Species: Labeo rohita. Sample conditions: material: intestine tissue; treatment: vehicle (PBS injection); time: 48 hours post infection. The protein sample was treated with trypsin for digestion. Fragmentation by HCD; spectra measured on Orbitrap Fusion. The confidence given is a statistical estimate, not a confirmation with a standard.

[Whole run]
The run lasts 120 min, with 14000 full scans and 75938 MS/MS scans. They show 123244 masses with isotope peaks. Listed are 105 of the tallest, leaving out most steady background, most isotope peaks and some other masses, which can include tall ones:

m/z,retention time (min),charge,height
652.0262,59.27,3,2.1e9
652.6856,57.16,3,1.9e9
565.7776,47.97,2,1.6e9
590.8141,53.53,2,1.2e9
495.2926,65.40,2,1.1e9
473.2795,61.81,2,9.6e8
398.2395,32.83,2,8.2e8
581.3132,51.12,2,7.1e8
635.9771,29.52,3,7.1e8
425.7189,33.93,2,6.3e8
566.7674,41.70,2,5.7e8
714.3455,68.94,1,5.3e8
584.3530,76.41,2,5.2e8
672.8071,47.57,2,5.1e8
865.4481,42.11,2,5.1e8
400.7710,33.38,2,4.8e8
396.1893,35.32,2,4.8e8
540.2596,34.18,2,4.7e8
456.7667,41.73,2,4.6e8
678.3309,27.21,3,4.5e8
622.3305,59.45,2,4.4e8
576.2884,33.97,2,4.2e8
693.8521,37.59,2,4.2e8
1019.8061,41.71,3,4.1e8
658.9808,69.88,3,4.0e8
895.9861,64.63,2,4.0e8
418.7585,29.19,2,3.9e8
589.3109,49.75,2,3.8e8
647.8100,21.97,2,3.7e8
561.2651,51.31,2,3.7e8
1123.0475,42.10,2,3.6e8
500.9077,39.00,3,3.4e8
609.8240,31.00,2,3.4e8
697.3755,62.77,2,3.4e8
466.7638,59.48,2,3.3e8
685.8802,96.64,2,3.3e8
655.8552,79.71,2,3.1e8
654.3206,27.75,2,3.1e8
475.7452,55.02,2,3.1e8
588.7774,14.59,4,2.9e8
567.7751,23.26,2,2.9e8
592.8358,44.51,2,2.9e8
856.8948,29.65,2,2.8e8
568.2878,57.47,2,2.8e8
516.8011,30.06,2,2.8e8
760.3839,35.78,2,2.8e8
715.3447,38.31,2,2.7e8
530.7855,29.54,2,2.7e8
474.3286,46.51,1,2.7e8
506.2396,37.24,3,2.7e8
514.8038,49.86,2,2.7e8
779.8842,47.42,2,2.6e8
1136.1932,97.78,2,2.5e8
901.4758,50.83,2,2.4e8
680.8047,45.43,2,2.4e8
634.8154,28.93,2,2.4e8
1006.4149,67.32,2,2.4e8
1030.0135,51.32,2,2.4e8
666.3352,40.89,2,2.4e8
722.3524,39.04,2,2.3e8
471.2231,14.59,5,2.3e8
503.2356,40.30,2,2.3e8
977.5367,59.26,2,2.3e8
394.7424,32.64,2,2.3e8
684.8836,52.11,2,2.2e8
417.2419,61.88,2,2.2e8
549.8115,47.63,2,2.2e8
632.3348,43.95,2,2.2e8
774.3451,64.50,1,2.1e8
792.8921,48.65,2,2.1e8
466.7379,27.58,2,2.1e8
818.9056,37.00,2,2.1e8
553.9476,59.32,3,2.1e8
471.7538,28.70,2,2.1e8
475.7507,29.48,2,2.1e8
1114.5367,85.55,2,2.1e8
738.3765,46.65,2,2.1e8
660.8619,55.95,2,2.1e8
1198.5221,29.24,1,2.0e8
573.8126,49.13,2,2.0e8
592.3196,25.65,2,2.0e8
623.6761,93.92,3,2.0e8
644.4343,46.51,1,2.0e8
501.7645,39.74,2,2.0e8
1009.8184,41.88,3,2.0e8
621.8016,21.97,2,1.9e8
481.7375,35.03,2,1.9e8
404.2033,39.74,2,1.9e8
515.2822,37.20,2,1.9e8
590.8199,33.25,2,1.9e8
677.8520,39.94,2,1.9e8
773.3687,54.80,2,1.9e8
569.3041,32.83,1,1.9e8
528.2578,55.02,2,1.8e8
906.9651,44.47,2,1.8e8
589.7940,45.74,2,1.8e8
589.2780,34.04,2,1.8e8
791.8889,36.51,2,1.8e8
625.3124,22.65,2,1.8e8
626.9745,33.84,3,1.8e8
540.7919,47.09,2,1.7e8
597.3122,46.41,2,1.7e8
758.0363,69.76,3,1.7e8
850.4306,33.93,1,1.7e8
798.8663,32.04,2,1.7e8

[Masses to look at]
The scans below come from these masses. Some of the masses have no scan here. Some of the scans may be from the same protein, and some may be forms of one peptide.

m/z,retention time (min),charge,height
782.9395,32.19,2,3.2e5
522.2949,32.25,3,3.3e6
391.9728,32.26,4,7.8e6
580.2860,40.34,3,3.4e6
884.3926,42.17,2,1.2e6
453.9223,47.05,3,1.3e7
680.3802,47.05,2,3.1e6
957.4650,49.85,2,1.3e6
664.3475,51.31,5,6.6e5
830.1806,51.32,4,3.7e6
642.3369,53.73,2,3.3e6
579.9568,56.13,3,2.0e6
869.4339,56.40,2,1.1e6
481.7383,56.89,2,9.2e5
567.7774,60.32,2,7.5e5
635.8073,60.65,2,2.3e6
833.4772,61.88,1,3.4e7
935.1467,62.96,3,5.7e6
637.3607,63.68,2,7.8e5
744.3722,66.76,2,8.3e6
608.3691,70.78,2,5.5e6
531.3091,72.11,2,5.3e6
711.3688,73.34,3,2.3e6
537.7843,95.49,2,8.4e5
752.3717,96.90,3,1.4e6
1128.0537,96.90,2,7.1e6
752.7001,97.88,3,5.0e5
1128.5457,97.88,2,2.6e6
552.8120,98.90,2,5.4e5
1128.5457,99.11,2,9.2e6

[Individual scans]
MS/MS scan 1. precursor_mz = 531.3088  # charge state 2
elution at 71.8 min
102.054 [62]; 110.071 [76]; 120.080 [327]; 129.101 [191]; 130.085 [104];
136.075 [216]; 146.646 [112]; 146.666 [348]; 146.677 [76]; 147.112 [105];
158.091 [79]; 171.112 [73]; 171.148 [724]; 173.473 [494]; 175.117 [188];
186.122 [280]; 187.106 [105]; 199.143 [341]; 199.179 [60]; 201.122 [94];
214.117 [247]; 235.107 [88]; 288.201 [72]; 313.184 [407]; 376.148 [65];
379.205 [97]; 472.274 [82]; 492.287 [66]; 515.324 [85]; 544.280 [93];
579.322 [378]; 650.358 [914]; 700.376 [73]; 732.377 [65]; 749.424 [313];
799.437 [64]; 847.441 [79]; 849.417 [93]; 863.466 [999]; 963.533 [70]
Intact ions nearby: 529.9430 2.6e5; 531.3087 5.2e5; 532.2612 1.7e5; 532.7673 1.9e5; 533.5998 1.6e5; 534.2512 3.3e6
Interpretation: VVNVASIFGR (confidence 99%)
Peak identities:
120.08	immonium F
158.09	y1-NH3+
171.11	internal VA
171.15	a2+
175.12	y1+
186.12	internal VN-CO
199.14	b2+
201.12	internal SI
214.12	internal VN
313.18	b3+
379.21	y3+
492.29	y4+
579.32	y5+
650.36	y6+
749.42	y7+
863.47	y8+

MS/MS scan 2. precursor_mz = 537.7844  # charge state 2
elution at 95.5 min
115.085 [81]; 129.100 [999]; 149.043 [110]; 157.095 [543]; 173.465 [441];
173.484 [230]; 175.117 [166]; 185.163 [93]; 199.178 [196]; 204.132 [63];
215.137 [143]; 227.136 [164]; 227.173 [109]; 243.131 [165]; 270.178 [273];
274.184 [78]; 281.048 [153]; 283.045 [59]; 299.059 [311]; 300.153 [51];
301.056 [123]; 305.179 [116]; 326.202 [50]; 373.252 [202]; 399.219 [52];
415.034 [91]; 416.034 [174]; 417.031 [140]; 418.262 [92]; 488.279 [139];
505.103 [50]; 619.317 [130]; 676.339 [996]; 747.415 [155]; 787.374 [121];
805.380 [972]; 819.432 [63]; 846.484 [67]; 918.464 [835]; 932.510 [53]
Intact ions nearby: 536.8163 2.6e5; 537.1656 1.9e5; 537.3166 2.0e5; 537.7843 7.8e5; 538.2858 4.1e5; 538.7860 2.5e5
Interpretation: [Carbamyl]-ILEGMDVVR (confidence 90%)
Peak identities:
129.10	a1+
157.10	b1+
175.12	y1+
215.14	internal LE-CO
243.13	internal LE
270.18	b2+
274.18	y2+
300.15	internal LEG
373.25	y3+
399.22	b3+
488.28	y4+
619.32	y5+
676.34	y6+
787.37	y7-H2O+
805.38	y7+
918.46	y8+

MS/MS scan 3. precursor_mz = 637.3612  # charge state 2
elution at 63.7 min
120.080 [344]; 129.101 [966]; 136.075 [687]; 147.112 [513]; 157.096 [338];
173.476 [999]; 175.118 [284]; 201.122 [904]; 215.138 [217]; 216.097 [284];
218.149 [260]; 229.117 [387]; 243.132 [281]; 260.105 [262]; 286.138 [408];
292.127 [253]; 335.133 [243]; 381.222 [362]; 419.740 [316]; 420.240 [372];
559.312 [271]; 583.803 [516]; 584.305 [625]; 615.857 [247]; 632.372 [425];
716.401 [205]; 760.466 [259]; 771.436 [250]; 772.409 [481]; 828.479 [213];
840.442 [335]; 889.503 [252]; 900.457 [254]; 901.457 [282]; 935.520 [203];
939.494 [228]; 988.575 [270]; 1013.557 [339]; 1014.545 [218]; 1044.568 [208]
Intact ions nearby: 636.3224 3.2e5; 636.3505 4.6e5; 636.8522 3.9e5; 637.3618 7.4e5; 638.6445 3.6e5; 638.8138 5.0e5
Interpretation: [Carbamyl]-IEVEKPFAVAK (confidence 90%)
Peak identities:
120.08	immonium F
129.10	a1+
147.11	y1+
157.10	b1+
201.12	y2-NH3+
218.15	y2+
286.14	b2+
559.31	y10++
632.37	y6+
760.47	y7+
889.50	y8+
939.49	b8-H2O+
988.58	y9+

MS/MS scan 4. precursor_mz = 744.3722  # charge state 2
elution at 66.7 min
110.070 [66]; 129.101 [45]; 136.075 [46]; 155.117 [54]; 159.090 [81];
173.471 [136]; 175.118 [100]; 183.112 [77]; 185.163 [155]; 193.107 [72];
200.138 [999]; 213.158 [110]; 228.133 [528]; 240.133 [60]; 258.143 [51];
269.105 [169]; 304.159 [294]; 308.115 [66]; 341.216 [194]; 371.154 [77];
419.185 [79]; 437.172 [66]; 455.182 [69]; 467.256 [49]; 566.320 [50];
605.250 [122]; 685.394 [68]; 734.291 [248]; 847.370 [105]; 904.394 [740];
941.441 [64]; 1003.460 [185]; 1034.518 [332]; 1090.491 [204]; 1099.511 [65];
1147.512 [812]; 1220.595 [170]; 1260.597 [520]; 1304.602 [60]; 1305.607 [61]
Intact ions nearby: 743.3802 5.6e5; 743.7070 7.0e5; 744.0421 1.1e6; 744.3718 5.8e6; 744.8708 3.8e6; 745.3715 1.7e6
Interpretation: NILGSVGIEADDER (confidence 99%)
Peak identities:
175.12	y1+
200.14	a2+
228.13	b2+
240.13	internal LGS-H2O
258.14	internal LGS
304.16	y2+
341.22	b3+
419.19	y3+
467.26	b5-H2O+
566.32	b6-H2O+
605.25	y5+
734.29	y6+
847.37	y7+
904.39	y8+
1003.46	y9+
1090.49	y10+
1147.51	y11+
1260.60	y12+

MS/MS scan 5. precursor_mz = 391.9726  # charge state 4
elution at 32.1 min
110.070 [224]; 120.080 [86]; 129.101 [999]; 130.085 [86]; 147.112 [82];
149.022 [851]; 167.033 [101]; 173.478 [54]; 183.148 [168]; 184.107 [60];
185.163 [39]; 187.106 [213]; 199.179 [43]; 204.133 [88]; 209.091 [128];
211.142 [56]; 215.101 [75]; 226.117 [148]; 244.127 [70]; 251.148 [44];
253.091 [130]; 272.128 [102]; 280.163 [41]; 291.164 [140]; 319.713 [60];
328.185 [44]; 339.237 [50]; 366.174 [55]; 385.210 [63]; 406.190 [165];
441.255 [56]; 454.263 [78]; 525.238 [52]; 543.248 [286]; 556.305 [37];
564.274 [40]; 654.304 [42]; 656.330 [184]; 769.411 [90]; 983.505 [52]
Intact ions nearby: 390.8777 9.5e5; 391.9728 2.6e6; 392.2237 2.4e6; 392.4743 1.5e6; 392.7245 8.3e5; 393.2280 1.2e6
Interpretation: DKPLKDVIIHDSGK (confidence 99%)
Peak identities:
110.07	immonium H
129.10	y1-H2O+
130.09	y1-NH3+
147.11	y1+
183.15	internal PL-CO
187.11	y2-NH3+
204.13	y2+
211.14	internal PL
215.10	internal DV
226.12	b2-H2O+
244.13	b2+
251.15	internal IH
253.09	internal HD
272.13	y5++
291.16	y3+
328.19	internal DVI
339.24	internal KPL
366.17	internal IHD
385.21	y7++
406.19	y4+
441.26	y12+++
454.26	b4+
525.24	y5-H2O+
543.25	y5+
556.31	y10++
656.33	y6+
769.41	y7+
983.51	y9+

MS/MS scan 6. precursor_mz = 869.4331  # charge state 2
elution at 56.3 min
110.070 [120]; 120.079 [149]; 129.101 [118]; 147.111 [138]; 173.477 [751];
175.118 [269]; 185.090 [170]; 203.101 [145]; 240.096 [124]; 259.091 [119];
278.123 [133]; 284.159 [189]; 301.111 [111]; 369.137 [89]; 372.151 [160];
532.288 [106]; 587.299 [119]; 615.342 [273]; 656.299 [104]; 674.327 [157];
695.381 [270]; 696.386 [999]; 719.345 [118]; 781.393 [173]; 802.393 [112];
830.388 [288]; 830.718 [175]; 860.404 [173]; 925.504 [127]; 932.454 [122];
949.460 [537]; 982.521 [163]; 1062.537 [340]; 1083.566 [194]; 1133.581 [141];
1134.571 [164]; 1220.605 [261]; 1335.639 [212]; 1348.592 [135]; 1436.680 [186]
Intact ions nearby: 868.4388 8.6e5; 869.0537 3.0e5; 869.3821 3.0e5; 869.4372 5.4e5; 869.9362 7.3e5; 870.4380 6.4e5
Interpretation: TTVTDSAIFQSHFQR (confidence 99%)
Peak identities:
110.07	immonium H
120.08	immonium F
175.12	y1+
185.09	b2-H2O+
203.10	b2+
284.16	b3-H2O+
587.30	y4+
674.33	y5+
802.39	y6+
949.46	y7+
1062.54	y8+
1133.58	y9+
1220.61	y10+
1335.64	y11+
1436.68	y12+

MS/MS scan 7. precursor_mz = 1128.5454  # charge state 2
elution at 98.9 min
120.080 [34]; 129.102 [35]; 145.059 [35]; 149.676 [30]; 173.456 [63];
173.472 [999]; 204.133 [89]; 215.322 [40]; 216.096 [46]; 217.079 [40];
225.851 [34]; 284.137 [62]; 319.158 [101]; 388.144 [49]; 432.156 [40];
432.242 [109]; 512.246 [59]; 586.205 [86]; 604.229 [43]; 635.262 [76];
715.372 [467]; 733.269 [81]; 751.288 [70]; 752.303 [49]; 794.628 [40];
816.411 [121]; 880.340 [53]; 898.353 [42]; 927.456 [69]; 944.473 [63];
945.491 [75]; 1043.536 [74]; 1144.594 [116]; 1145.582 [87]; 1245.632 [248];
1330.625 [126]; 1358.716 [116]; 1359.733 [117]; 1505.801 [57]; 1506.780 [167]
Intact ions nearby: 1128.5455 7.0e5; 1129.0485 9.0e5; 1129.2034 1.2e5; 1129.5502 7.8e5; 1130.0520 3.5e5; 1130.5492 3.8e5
Interpretation: DTN[Deamidated]GSQFFITTVQTPWLDGK (confidence 55%); alternatively DTNGSQ[Deamidated]FFITTVQTPWLDGK (confidence 40%)
The peaks do not settle the modification site.
Peak identities (best match):
120.08	immonium F
129.10	y1-H2O+
145.06	internal GS
204.13	y2+
216.10	internal SQ
217.08	b2+
284.14	internal PW
319.16	y3+
388.14	internal N[Deamidated]GSQ
432.24	y4+
512.25	internal PWLD
586.21	b6-H2O+
604.23	b6+
715.37	y6+
733.27	b7-H2O+
751.29	b7+
816.41	y7+
880.34	b8-H2O+
898.35	b8+
927.46	y8-NH3+
944.47	y8+
1043.54	y9+
1144.59	y10+
1245.63	y11+
1358.72	y12+
1505.80	y13+

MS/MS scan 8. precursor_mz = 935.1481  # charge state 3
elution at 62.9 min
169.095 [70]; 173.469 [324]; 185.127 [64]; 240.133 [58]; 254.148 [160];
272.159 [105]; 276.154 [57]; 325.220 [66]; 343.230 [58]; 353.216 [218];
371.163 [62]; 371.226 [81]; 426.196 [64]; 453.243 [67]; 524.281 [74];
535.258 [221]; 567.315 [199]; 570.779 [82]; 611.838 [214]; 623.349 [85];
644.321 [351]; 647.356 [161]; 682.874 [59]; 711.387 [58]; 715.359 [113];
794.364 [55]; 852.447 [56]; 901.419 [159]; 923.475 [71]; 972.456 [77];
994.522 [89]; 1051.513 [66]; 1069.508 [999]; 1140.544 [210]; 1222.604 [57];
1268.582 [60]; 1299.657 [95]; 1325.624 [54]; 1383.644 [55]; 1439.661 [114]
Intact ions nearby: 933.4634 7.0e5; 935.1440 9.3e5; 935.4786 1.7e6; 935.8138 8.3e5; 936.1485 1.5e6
Interpretation: LASVPAGGAVAVSAAAAGGGGAAPAGEAPAAEEK (confidence 90%)
Peak identities:
169.10	internal PA
185.13	b2+
240.13	internal AAP
254.15	b3-H2O+
272.16	b3+
276.15	y2+
343.23	a4+
353.22	b4-H2O+
371.23	b4+
426.20	internal PAGEA
453.24	internal PAGGAV
535.26	y11++
570.78	y12++
644.32	y6+
715.36	y7+
901.42	y9+
972.46	y10+
1069.51	y11+
1140.54	y12+
1325.62	y15+
1439.66	y17+

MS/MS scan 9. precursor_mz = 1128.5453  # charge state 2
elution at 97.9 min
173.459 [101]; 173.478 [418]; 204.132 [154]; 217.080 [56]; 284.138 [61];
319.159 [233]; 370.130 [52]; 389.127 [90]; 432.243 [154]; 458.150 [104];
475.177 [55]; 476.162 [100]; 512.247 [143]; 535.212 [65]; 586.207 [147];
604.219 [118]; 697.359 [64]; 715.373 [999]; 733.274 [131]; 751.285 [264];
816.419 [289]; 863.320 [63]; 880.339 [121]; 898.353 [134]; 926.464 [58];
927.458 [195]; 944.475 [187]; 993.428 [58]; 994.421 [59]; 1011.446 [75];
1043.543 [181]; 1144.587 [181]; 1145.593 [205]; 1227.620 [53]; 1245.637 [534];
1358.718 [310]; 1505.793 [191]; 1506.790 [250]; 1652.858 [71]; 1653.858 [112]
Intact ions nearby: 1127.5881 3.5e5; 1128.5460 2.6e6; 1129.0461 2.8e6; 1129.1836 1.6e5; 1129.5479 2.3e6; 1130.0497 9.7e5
Interpretation: DTN[Deamidated]GSQFFITTVQTPWLDGK (confidence 98%)
Peak identities:
204.13	y2+
217.08	b2+
284.14	internal PW
319.16	y3+
389.13	b4+
432.24	y4+
458.15	b5-H2O+
476.16	b5+
512.25	internal PWLD
586.21	b6-H2O+
604.22	b6+
697.36	y6-H2O+
715.37	y6+
733.27	b7-H2O+
751.29	b7+
816.42	y7+
880.34	b8-H2O+
898.35	b8+
926.46	y8-H2O+
927.46	y8-NH3+
944.48	y8+
993.43	b9-H2O+
994.42	b9-NH3+
1011.45	b9+
1043.54	y9+
1144.59	y10+
1145.59	y10+ isotope
1227.62	y11-H2O+
1245.64	y11+
1358.72	y12+
1505.79	y13+
1506.79	y13+ isotope
1652.86	y14+
1653.86	y14+ isotope

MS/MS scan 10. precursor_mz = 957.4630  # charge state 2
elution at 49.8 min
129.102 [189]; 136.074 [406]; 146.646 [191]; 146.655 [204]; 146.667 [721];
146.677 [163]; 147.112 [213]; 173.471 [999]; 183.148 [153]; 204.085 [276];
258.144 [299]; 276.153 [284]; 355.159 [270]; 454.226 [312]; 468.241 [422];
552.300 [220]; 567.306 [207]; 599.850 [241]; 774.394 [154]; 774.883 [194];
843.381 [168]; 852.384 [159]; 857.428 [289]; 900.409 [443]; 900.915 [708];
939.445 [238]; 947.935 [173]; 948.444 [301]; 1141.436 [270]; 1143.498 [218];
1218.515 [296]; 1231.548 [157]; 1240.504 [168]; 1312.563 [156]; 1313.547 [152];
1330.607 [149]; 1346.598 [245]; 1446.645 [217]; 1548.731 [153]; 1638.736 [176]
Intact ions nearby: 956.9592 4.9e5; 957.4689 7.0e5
Interpretation: LPQEVKDEYGSDYIEK at M+1 (confidence 90%)
Peak identities:
129.10	y1-H2O+
136.07	immonium Y
147.11	y1+
183.15	a2+
258.14	y2-H2O+
276.15	y2+
355.16	internal PQE
454.23	internal PQEV
468.24	b4+
552.30	y4+
567.31	b5+
843.38	y14-NH3++
900.41	y15++
900.92	y15++ isotope
947.94	precursor-H2O++
948.44	precursor-NH3++
1218.52	y10+
1346.60	y11+

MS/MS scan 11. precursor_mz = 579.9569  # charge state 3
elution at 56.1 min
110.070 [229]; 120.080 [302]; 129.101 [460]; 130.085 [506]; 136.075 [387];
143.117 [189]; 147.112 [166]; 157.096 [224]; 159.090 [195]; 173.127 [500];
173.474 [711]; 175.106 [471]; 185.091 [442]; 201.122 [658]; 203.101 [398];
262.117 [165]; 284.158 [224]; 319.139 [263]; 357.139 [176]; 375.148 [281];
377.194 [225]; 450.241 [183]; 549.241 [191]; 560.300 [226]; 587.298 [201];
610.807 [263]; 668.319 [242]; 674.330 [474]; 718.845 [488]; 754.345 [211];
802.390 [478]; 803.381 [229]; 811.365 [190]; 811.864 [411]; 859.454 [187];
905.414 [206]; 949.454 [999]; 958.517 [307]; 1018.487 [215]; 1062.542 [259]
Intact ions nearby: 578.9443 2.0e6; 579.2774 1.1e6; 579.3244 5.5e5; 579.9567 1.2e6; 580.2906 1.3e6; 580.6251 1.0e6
Same neutral mass as scan 6, in a different charge state and at about the same time. Recurring here: scan 6's b2+, y4+, y5+, y6+, y7+ and y8+.
Interpretation: TTVTDSAIFQSHFQR (confidence 99%)
Peak identities:
110.07	immonium H
120.08	immonium F
173.13	internal TV-CO
175.11	a2+
185.09	b2-H2O+
201.12	internal TV
203.10	b2+
284.16	b3-H2O+
375.15	internal TDSA
450.24	y3+
587.30	y4+
610.81	y10++
668.32	y11++
674.33	y5+
718.85	y12++
802.39	y6+
949.45	y7+
1062.54	y8+

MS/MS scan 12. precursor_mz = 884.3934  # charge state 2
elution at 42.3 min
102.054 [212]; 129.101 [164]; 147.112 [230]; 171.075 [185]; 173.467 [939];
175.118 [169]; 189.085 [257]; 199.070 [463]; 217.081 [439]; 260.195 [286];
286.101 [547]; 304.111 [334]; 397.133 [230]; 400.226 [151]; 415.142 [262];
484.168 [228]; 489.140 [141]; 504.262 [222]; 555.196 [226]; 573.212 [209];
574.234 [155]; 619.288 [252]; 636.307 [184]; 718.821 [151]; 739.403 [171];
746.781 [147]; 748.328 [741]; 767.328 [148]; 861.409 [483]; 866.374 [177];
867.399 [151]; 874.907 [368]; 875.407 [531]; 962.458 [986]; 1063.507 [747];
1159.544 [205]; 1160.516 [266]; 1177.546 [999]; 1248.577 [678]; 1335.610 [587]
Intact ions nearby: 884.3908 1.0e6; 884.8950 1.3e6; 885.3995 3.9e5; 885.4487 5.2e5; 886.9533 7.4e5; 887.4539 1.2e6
Interpretation: ESSESANTTIEDEDIK (confidence 99%)
Peak identities:
102.05	a1+
129.10	y1-H2O+
147.11	y1+
189.09	a2+
199.07	b2-H2O+
217.08	b2+
260.20	y2+
286.10	b3-H2O+
304.11	b3+
415.14	b4-H2O+
489.14	internal EDED
504.26	y4+
573.21	b6-H2O+
619.29	y5+
748.33	y6+
861.41	y7+
962.46	y8+
1063.51	y9+
1159.54	y10-H2O+
1160.52	y10-NH3+
1177.55	y10+
1248.58	y11+
1335.61	y12+

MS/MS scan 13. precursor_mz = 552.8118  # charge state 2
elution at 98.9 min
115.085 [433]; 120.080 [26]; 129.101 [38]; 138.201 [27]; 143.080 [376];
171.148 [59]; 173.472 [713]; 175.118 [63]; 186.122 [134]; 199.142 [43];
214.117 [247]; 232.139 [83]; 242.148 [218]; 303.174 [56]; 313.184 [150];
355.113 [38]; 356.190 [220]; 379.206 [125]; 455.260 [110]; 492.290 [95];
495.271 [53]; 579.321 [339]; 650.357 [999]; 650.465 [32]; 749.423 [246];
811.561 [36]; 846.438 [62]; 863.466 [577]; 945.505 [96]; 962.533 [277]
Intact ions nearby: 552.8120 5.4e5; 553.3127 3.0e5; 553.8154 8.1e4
Compared with scan 1, the neutral mass is about 43.01 Da heavier. The peaks in common include scan 1's y1+, y3+, y4+, y5+, y6+, y7+ and y8+. Shifted by that mass: that scan's b2+ to 242.15, b3+ to 356.19.
Interpretation: [Carbamyl]-VVNVASIFGR (confidence 85%); alternatively something else (confidence 15%)
Peak identities:
115.09	a1+
120.08	immonium F
143.08	b1+
175.12	y1+
186.12	internal VN-CO
214.12	internal VN
232.14	y2+
242.15	b2+
313.18	internal VNV
356.19	b3+
379.21	y3+
455.26	b4+
492.29	y4+
579.32	y5+
650.36	y6+
749.42	y7+
846.44	y8-NH3+
863.47	y8+
945.51	y9-NH3+
962.53	y9+

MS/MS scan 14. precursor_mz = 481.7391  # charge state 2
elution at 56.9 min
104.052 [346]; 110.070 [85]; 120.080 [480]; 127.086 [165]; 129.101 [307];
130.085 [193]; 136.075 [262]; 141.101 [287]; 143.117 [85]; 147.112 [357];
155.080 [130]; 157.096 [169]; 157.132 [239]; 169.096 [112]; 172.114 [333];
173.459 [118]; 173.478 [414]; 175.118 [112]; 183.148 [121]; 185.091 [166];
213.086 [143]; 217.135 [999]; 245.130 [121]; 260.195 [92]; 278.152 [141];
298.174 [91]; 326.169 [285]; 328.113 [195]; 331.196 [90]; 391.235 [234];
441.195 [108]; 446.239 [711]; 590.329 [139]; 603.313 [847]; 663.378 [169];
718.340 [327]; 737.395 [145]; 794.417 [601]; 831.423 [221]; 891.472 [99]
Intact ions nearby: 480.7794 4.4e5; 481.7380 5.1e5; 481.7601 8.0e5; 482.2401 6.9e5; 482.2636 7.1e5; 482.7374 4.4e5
Interpretation: MLDPDLMK (confidence 99%)
Peak identities:
104.05	immonium M
129.10	y1-H2O+
130.09	y1-NH3+
147.11	y1+
217.14	a2+
245.13	b2+
278.15	y2+
326.17	internal LDP
328.11	internal DPD
391.24	y3+
441.20	internal LDPD
603.31	y5+
718.34	y6+
831.42	y7+

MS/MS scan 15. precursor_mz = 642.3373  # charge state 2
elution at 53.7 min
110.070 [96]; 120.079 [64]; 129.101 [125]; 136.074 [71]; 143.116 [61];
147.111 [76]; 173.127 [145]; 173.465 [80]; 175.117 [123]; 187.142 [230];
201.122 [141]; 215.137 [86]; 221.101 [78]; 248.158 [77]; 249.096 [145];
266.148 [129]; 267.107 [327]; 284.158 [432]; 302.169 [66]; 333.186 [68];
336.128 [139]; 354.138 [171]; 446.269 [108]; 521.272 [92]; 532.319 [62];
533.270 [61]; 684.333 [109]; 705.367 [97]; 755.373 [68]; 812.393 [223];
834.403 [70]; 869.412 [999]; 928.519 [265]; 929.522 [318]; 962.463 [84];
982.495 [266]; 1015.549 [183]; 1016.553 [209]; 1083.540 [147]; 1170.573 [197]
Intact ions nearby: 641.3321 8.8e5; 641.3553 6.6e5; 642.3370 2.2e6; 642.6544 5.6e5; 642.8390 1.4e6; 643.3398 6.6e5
Interpretation: ISTLGGAYC[Carbamidomethyl]ITK (confidence 99%)
Peak identities:
129.10	y1-H2O+
136.07	immonium Y
147.11	y1+
173.13	a2+
187.14	internal TL-CO
201.12	b2+
215.14	internal TL
248.16	y2+
284.16	b3-H2O+
302.17	b3+
521.27	y4+
533.27	y10-H2O++
684.33	y5+
755.37	y6+
812.39	y7+
869.41	y8+
982.50	y9+
1083.54	y10+
1170.57	y11+

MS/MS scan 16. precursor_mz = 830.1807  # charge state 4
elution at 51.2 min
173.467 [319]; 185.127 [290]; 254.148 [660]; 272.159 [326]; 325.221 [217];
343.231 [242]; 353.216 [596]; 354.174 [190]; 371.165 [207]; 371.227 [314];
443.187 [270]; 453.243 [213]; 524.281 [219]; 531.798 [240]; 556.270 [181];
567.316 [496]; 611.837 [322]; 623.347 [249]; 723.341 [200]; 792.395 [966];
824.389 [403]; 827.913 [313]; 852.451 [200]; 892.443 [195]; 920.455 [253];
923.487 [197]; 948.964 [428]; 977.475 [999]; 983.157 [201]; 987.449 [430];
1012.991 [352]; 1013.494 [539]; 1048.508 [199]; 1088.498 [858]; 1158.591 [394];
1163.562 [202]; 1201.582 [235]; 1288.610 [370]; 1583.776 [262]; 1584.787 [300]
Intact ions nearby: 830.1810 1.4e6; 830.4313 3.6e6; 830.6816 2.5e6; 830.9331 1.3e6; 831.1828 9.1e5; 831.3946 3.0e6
Relative to scan 8, this peptide measures about 514.27 Da heavier. The peaks in common include that scan's b2+, b3+ and b4+. Shifted by that mass, divided by the ion's charge: that scan's y6+ to 1158.59 (y10+ here), y11+ to 1583.78 (y15+ here), y11++ to 792.40 (y15++ here), y12++ to 827.91 (y16++ here).
Interpretation: LASVPAGGAVAVSAAAAGGGGAAPAGEAPAAEEKKEEK (confidence 90%)
Peak identities:
185.13	b2+
254.15	b3-H2O+
272.16	b3+
343.23	a4+
353.22	b4-H2O+
354.17	internal PAGGA
371.23	b4+
453.24	internal PAGGAV
792.40	y15++
827.91	y16++
920.46	y19++
948.96	y20++
977.48	y21++
983.16	y34+++
1012.99	y22++
1013.49	y22++ isotope
1048.51	y23++
1158.59	y10+
1583.78	y15+
1584.79	y15+ isotope

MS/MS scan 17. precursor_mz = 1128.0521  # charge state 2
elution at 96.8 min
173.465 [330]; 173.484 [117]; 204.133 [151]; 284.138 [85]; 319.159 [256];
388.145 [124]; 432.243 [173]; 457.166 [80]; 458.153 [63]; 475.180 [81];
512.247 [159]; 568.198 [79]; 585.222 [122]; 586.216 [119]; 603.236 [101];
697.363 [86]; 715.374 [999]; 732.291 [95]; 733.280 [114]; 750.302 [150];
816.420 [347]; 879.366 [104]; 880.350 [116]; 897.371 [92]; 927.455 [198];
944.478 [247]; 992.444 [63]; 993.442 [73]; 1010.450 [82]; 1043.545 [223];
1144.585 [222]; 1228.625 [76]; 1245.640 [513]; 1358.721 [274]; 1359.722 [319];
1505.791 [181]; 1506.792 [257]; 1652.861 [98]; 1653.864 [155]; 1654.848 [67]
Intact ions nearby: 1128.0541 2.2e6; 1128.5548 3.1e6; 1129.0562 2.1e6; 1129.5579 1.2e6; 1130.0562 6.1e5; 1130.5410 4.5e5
Compared with scan 9, the neutral mass is about 0.99 Da lighter. The peaks in common include that scan's y7+, y8+, y9+, y10+, y11+, y12+, y13+ and y14+. Shifted by that mass: that scan's b4+ to 388.15, b5+ to 475.18, b6+ to 603.24, b7+ to 750.30, b8+ to 897.37.
Interpretation: DTNGSQFFITTVQTPWLDGK (confidence 99%)
Peak identities:
204.13	y2+
284.14	internal PW
319.16	y3+
388.15	b4+
432.24	y4+
457.17	b5-H2O+
458.15	b5-NH3+
475.18	b5+
512.25	internal PWLD
585.22	b6-H2O+
603.24	b6+
697.36	y6-H2O+
715.37	y6+
732.29	b7-H2O+
733.28	b7-NH3+
750.30	b7+
816.42	y7+
879.37	b8-H2O+
880.35	b8-NH3+
897.37	b8+
927.46	y8-NH3+
944.48	y8+
992.44	b9-H2O+
993.44	b9-H2O+ isotope
1010.45	b9+
1043.55	y9+
1144.59	y10+
1228.63	y11-NH3+
1245.64	y11+
1358.72	y12+
1359.72	y12+ isotope
1505.79	y13+
1506.79	y13+ isotope
1652.86	y14+
1653.86	y14+ isotope

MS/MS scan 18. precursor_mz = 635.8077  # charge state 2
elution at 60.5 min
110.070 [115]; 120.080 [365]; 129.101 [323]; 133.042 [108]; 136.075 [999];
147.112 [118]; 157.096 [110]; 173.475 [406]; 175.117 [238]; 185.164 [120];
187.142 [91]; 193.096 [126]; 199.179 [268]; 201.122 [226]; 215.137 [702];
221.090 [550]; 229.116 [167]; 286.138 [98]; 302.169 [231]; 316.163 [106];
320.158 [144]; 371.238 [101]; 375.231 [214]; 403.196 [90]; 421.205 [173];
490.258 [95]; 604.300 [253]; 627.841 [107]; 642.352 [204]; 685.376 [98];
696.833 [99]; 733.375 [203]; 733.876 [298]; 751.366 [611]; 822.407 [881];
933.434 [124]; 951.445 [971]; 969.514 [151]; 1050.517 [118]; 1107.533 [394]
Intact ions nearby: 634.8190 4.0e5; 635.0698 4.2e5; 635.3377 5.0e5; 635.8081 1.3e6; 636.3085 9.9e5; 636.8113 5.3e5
Interpretation: YGVEAFNDSLR (confidence 99%)
Peak identities:
120.08	immonium F
129.10	internal GV-CO
136.08	immonium Y
157.10	internal GV
175.12	y1+
193.10	a2+
201.12	internal SL
221.09	b2+
229.12	internal VE
286.14	internal GVE
320.16	b3+
375.23	y3+
403.20	y7-NH3++
490.26	y4+
604.30	y5+
751.37	y6+
822.41	y7+
933.43	y8-H2O+
951.45	y8+
1050.52	y9+
1107.53	y10+

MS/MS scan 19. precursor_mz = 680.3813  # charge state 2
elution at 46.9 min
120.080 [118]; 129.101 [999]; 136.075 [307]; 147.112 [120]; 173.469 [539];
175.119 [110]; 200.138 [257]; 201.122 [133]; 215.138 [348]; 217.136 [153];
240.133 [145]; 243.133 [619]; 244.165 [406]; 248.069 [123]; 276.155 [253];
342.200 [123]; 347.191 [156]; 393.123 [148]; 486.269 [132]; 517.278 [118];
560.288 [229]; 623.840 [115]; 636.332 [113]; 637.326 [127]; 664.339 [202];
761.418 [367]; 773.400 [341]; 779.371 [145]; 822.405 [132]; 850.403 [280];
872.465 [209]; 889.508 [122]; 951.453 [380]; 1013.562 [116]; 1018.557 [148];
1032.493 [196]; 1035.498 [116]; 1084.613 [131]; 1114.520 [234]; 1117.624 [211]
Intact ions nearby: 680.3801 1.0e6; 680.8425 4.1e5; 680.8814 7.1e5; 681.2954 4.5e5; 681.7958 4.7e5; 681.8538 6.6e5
Interpretation: IEVEKPFAVAKE (confidence 99%)
Peak identities:
120.08	immonium F
215.14	a2+
243.13	b2+
276.16	y2+
342.20	b3+
347.19	y3+
486.27	internal PFAVA
623.84	y11++
761.42	y7+
889.51	y8+
1013.56	b9+
1018.56	y9+
1084.61	b10+
1117.62	y10+

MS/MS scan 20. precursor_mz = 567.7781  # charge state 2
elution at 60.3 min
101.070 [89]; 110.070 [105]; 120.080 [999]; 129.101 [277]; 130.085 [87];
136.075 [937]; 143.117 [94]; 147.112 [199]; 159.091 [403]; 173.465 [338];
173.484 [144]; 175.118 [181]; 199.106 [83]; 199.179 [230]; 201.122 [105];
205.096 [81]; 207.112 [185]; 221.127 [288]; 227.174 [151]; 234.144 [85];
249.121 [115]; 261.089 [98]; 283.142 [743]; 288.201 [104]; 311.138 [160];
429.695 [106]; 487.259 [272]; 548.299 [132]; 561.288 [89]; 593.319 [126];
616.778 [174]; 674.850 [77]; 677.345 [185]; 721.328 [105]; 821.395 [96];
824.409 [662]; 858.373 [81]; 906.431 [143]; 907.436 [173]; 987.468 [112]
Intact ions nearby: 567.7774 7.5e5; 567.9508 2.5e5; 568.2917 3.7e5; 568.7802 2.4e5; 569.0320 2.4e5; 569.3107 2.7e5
Interpretation: FYFENSLSK (confidence 99%)
Peak identities:
120.08	immonium F
129.10	y1-H2O+
130.09	y1-NH3+
136.08	immonium Y
147.11	y1+
201.12	internal SL
234.14	y2+
283.14	a2+
311.14	b2+
548.30	y5+
677.35	y6+
824.41	y7+
987.47	y8+

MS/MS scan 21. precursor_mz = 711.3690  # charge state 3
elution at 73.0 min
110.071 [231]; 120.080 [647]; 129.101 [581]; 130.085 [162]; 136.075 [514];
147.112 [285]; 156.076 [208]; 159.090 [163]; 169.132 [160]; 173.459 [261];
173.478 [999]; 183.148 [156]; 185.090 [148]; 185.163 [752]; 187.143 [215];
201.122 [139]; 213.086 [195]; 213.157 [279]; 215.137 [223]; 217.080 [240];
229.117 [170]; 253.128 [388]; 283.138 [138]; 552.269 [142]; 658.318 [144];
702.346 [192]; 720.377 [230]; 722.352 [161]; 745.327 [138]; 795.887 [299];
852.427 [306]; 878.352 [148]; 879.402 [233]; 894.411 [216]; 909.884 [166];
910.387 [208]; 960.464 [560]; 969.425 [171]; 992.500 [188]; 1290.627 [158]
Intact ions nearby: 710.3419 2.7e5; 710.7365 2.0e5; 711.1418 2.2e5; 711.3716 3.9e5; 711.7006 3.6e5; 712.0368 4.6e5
Interpretation: VISELN[Deamidated]GKDINEVMNAGLSK (confidence 85%); alternatively something else (confidence 15%)
Peak identities:
129.10	y1-H2O+
130.09	y1-NH3+
147.11	y1+
185.16	a2+
213.16	b2+
795.89	y15++
852.43	y16++
960.46	y18++
1290.63	y12+

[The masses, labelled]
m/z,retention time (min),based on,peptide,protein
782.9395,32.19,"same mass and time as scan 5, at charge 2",DKPLKDVIIHDSGK,DEP domain-containing protein 7 (A0ABQ8LCX1)
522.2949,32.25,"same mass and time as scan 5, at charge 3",DKPLKDVIIHDSGK,DEP domain-containing protein 7 (A0ABQ8LCX1)
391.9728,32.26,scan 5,DKPLKDVIIHDSGK,DEP domain-containing protein 7 (A0ABQ8LCX1)
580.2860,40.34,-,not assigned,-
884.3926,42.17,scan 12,ESSESANTTIEDEDIK,calcium/calmodulin-dependent protein kinase (A0A498NIW6)
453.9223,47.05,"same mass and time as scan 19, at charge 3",IEVEKPFAVAKE,DEP domain-containing protein 7 (A0ABQ8LCX1)
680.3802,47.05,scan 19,IEVEKPFAVAKE,DEP domain-containing protein 7 (A0ABQ8LCX1)
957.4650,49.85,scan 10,LPQEVKDEYGSDYIEK at M+1,Retinol dehydrogenase 7 (A0ABQ8MDB9)
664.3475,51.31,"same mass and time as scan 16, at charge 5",LASVPAGGAVAVSAAAAGGGGAAPAGEAPAAEEKKEEK,Large ribosomal subunit protein P2 (A0ABQ8MLZ7)
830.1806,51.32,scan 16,LASVPAGGAVAVSAAAAGGGGAAPAGEAPAAEEKKEEK,Large ribosomal subunit protein P2 (A0ABQ8MLZ7)
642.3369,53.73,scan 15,ISTLGGAYC[Carbamidomethyl]ITK,Retinol dehydrogenase 7 (A0ABQ8MDB9)
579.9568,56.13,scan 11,TTVTDSAIFQSHFQR,Retinol dehydrogenase 7 (A0ABQ8MDB9)
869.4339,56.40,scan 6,TTVTDSAIFQSHFQR,Retinol dehydrogenase 7 (A0ABQ8MDB9)
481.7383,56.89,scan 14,MLDPDLMK,Retinol dehydrogenase 7 (A0ABQ8MDB9)
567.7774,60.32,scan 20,FYFENSLSK,calcium/calmodulin-dependent protein kinase (A0A498NIW6)
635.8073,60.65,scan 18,YGVEAFNDSLR,Retinol dehydrogenase 7 (A0ABQ8MDB9)
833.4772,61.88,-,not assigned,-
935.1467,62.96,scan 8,LASVPAGGAVAVSAAAAGGGGAAPAGEAPAAEEK,Large ribosomal subunit protein P2 (A0ABQ8MLZ7)
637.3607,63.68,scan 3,[Carbamyl]-IEVEKPFAVAK,DEP domain-containing protein 7 (A0ABQ8LCX1)
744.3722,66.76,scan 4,NILGSVGIEADDER,Large ribosomal subunit protein P2 (A0ABQ8MLZ7)
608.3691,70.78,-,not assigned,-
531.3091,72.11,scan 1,VVNVASIFGR,Retinol dehydrogenase 7 (A0ABQ8MDB9)
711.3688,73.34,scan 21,VISELN[Deamidated]GKDINEVMNAGLSK,Large ribosomal subunit protein P2 (A0ABQ8MLZ7)
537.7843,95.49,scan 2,[Carbamyl]-ILEGMDVVR,DEP domain-containing protein 7 (A0ABQ8LCX1)
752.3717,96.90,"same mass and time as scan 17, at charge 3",DTNGSQFFITTVQTPWLDGK,DEP domain-containing protein 7 (A0ABQ8LCX1)
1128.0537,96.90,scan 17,DTNGSQFFITTVQTPWLDGK,DEP domain-containing protein 7 (A0ABQ8LCX1)
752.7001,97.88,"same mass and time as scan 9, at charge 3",DTN[Deamidated]GSQFFITTVQTPWLDGK,DEP domain-containing protein 7 (A0ABQ8LCX1)
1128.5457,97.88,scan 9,DTN[Deamidated]GSQFFITTVQTPWLDGK,DEP domain-containing protein 7 (A0ABQ8LCX1)
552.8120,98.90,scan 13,[Carbamyl]-VVNVASIFGR,Retinol dehydrogenase 7 (A0ABQ8MDB9)
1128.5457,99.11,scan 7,DTN[Deamidated]GSQFFITTVQTPWLDGK (site uncertain),DEP domain-containing protein 7 (A0ABQ8LCX1)

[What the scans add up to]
- Scans 1, 6, 10, 11, 13, 14, 15 and 18: 6 peptides of Retinol dehydrogenase 7 (H4Q32_008574, A0ABQ8MDB9). These scans cover residues 139-171, 191-205, 210-225 and 237-244 of its 590 residues.
- Scans 2, 3, 5, 7, 9, 17 and 19: 5 peptides of DEP domain-containing protein 7 (H4Q32_018688, A0ABQ8LCX1). These scans cover residues 741-760, 767-775 and 786-811 of its 811 residues.
- Scans 4, 8, 16 and 21: 4 peptides of Large ribosomal subunit protein P2 (H4Q32_012454, A0ABQ8MLZ7). These scans cover residues 64-77 and 81-138 of its 155 residues.
- Scans 12 and 20: 2 peptides of calcium/calmodulin-dependent protein kinase (ROHU_016734, A0A498NIW6). These scans cover residues 273-288 and 341-349 of its 422 residues.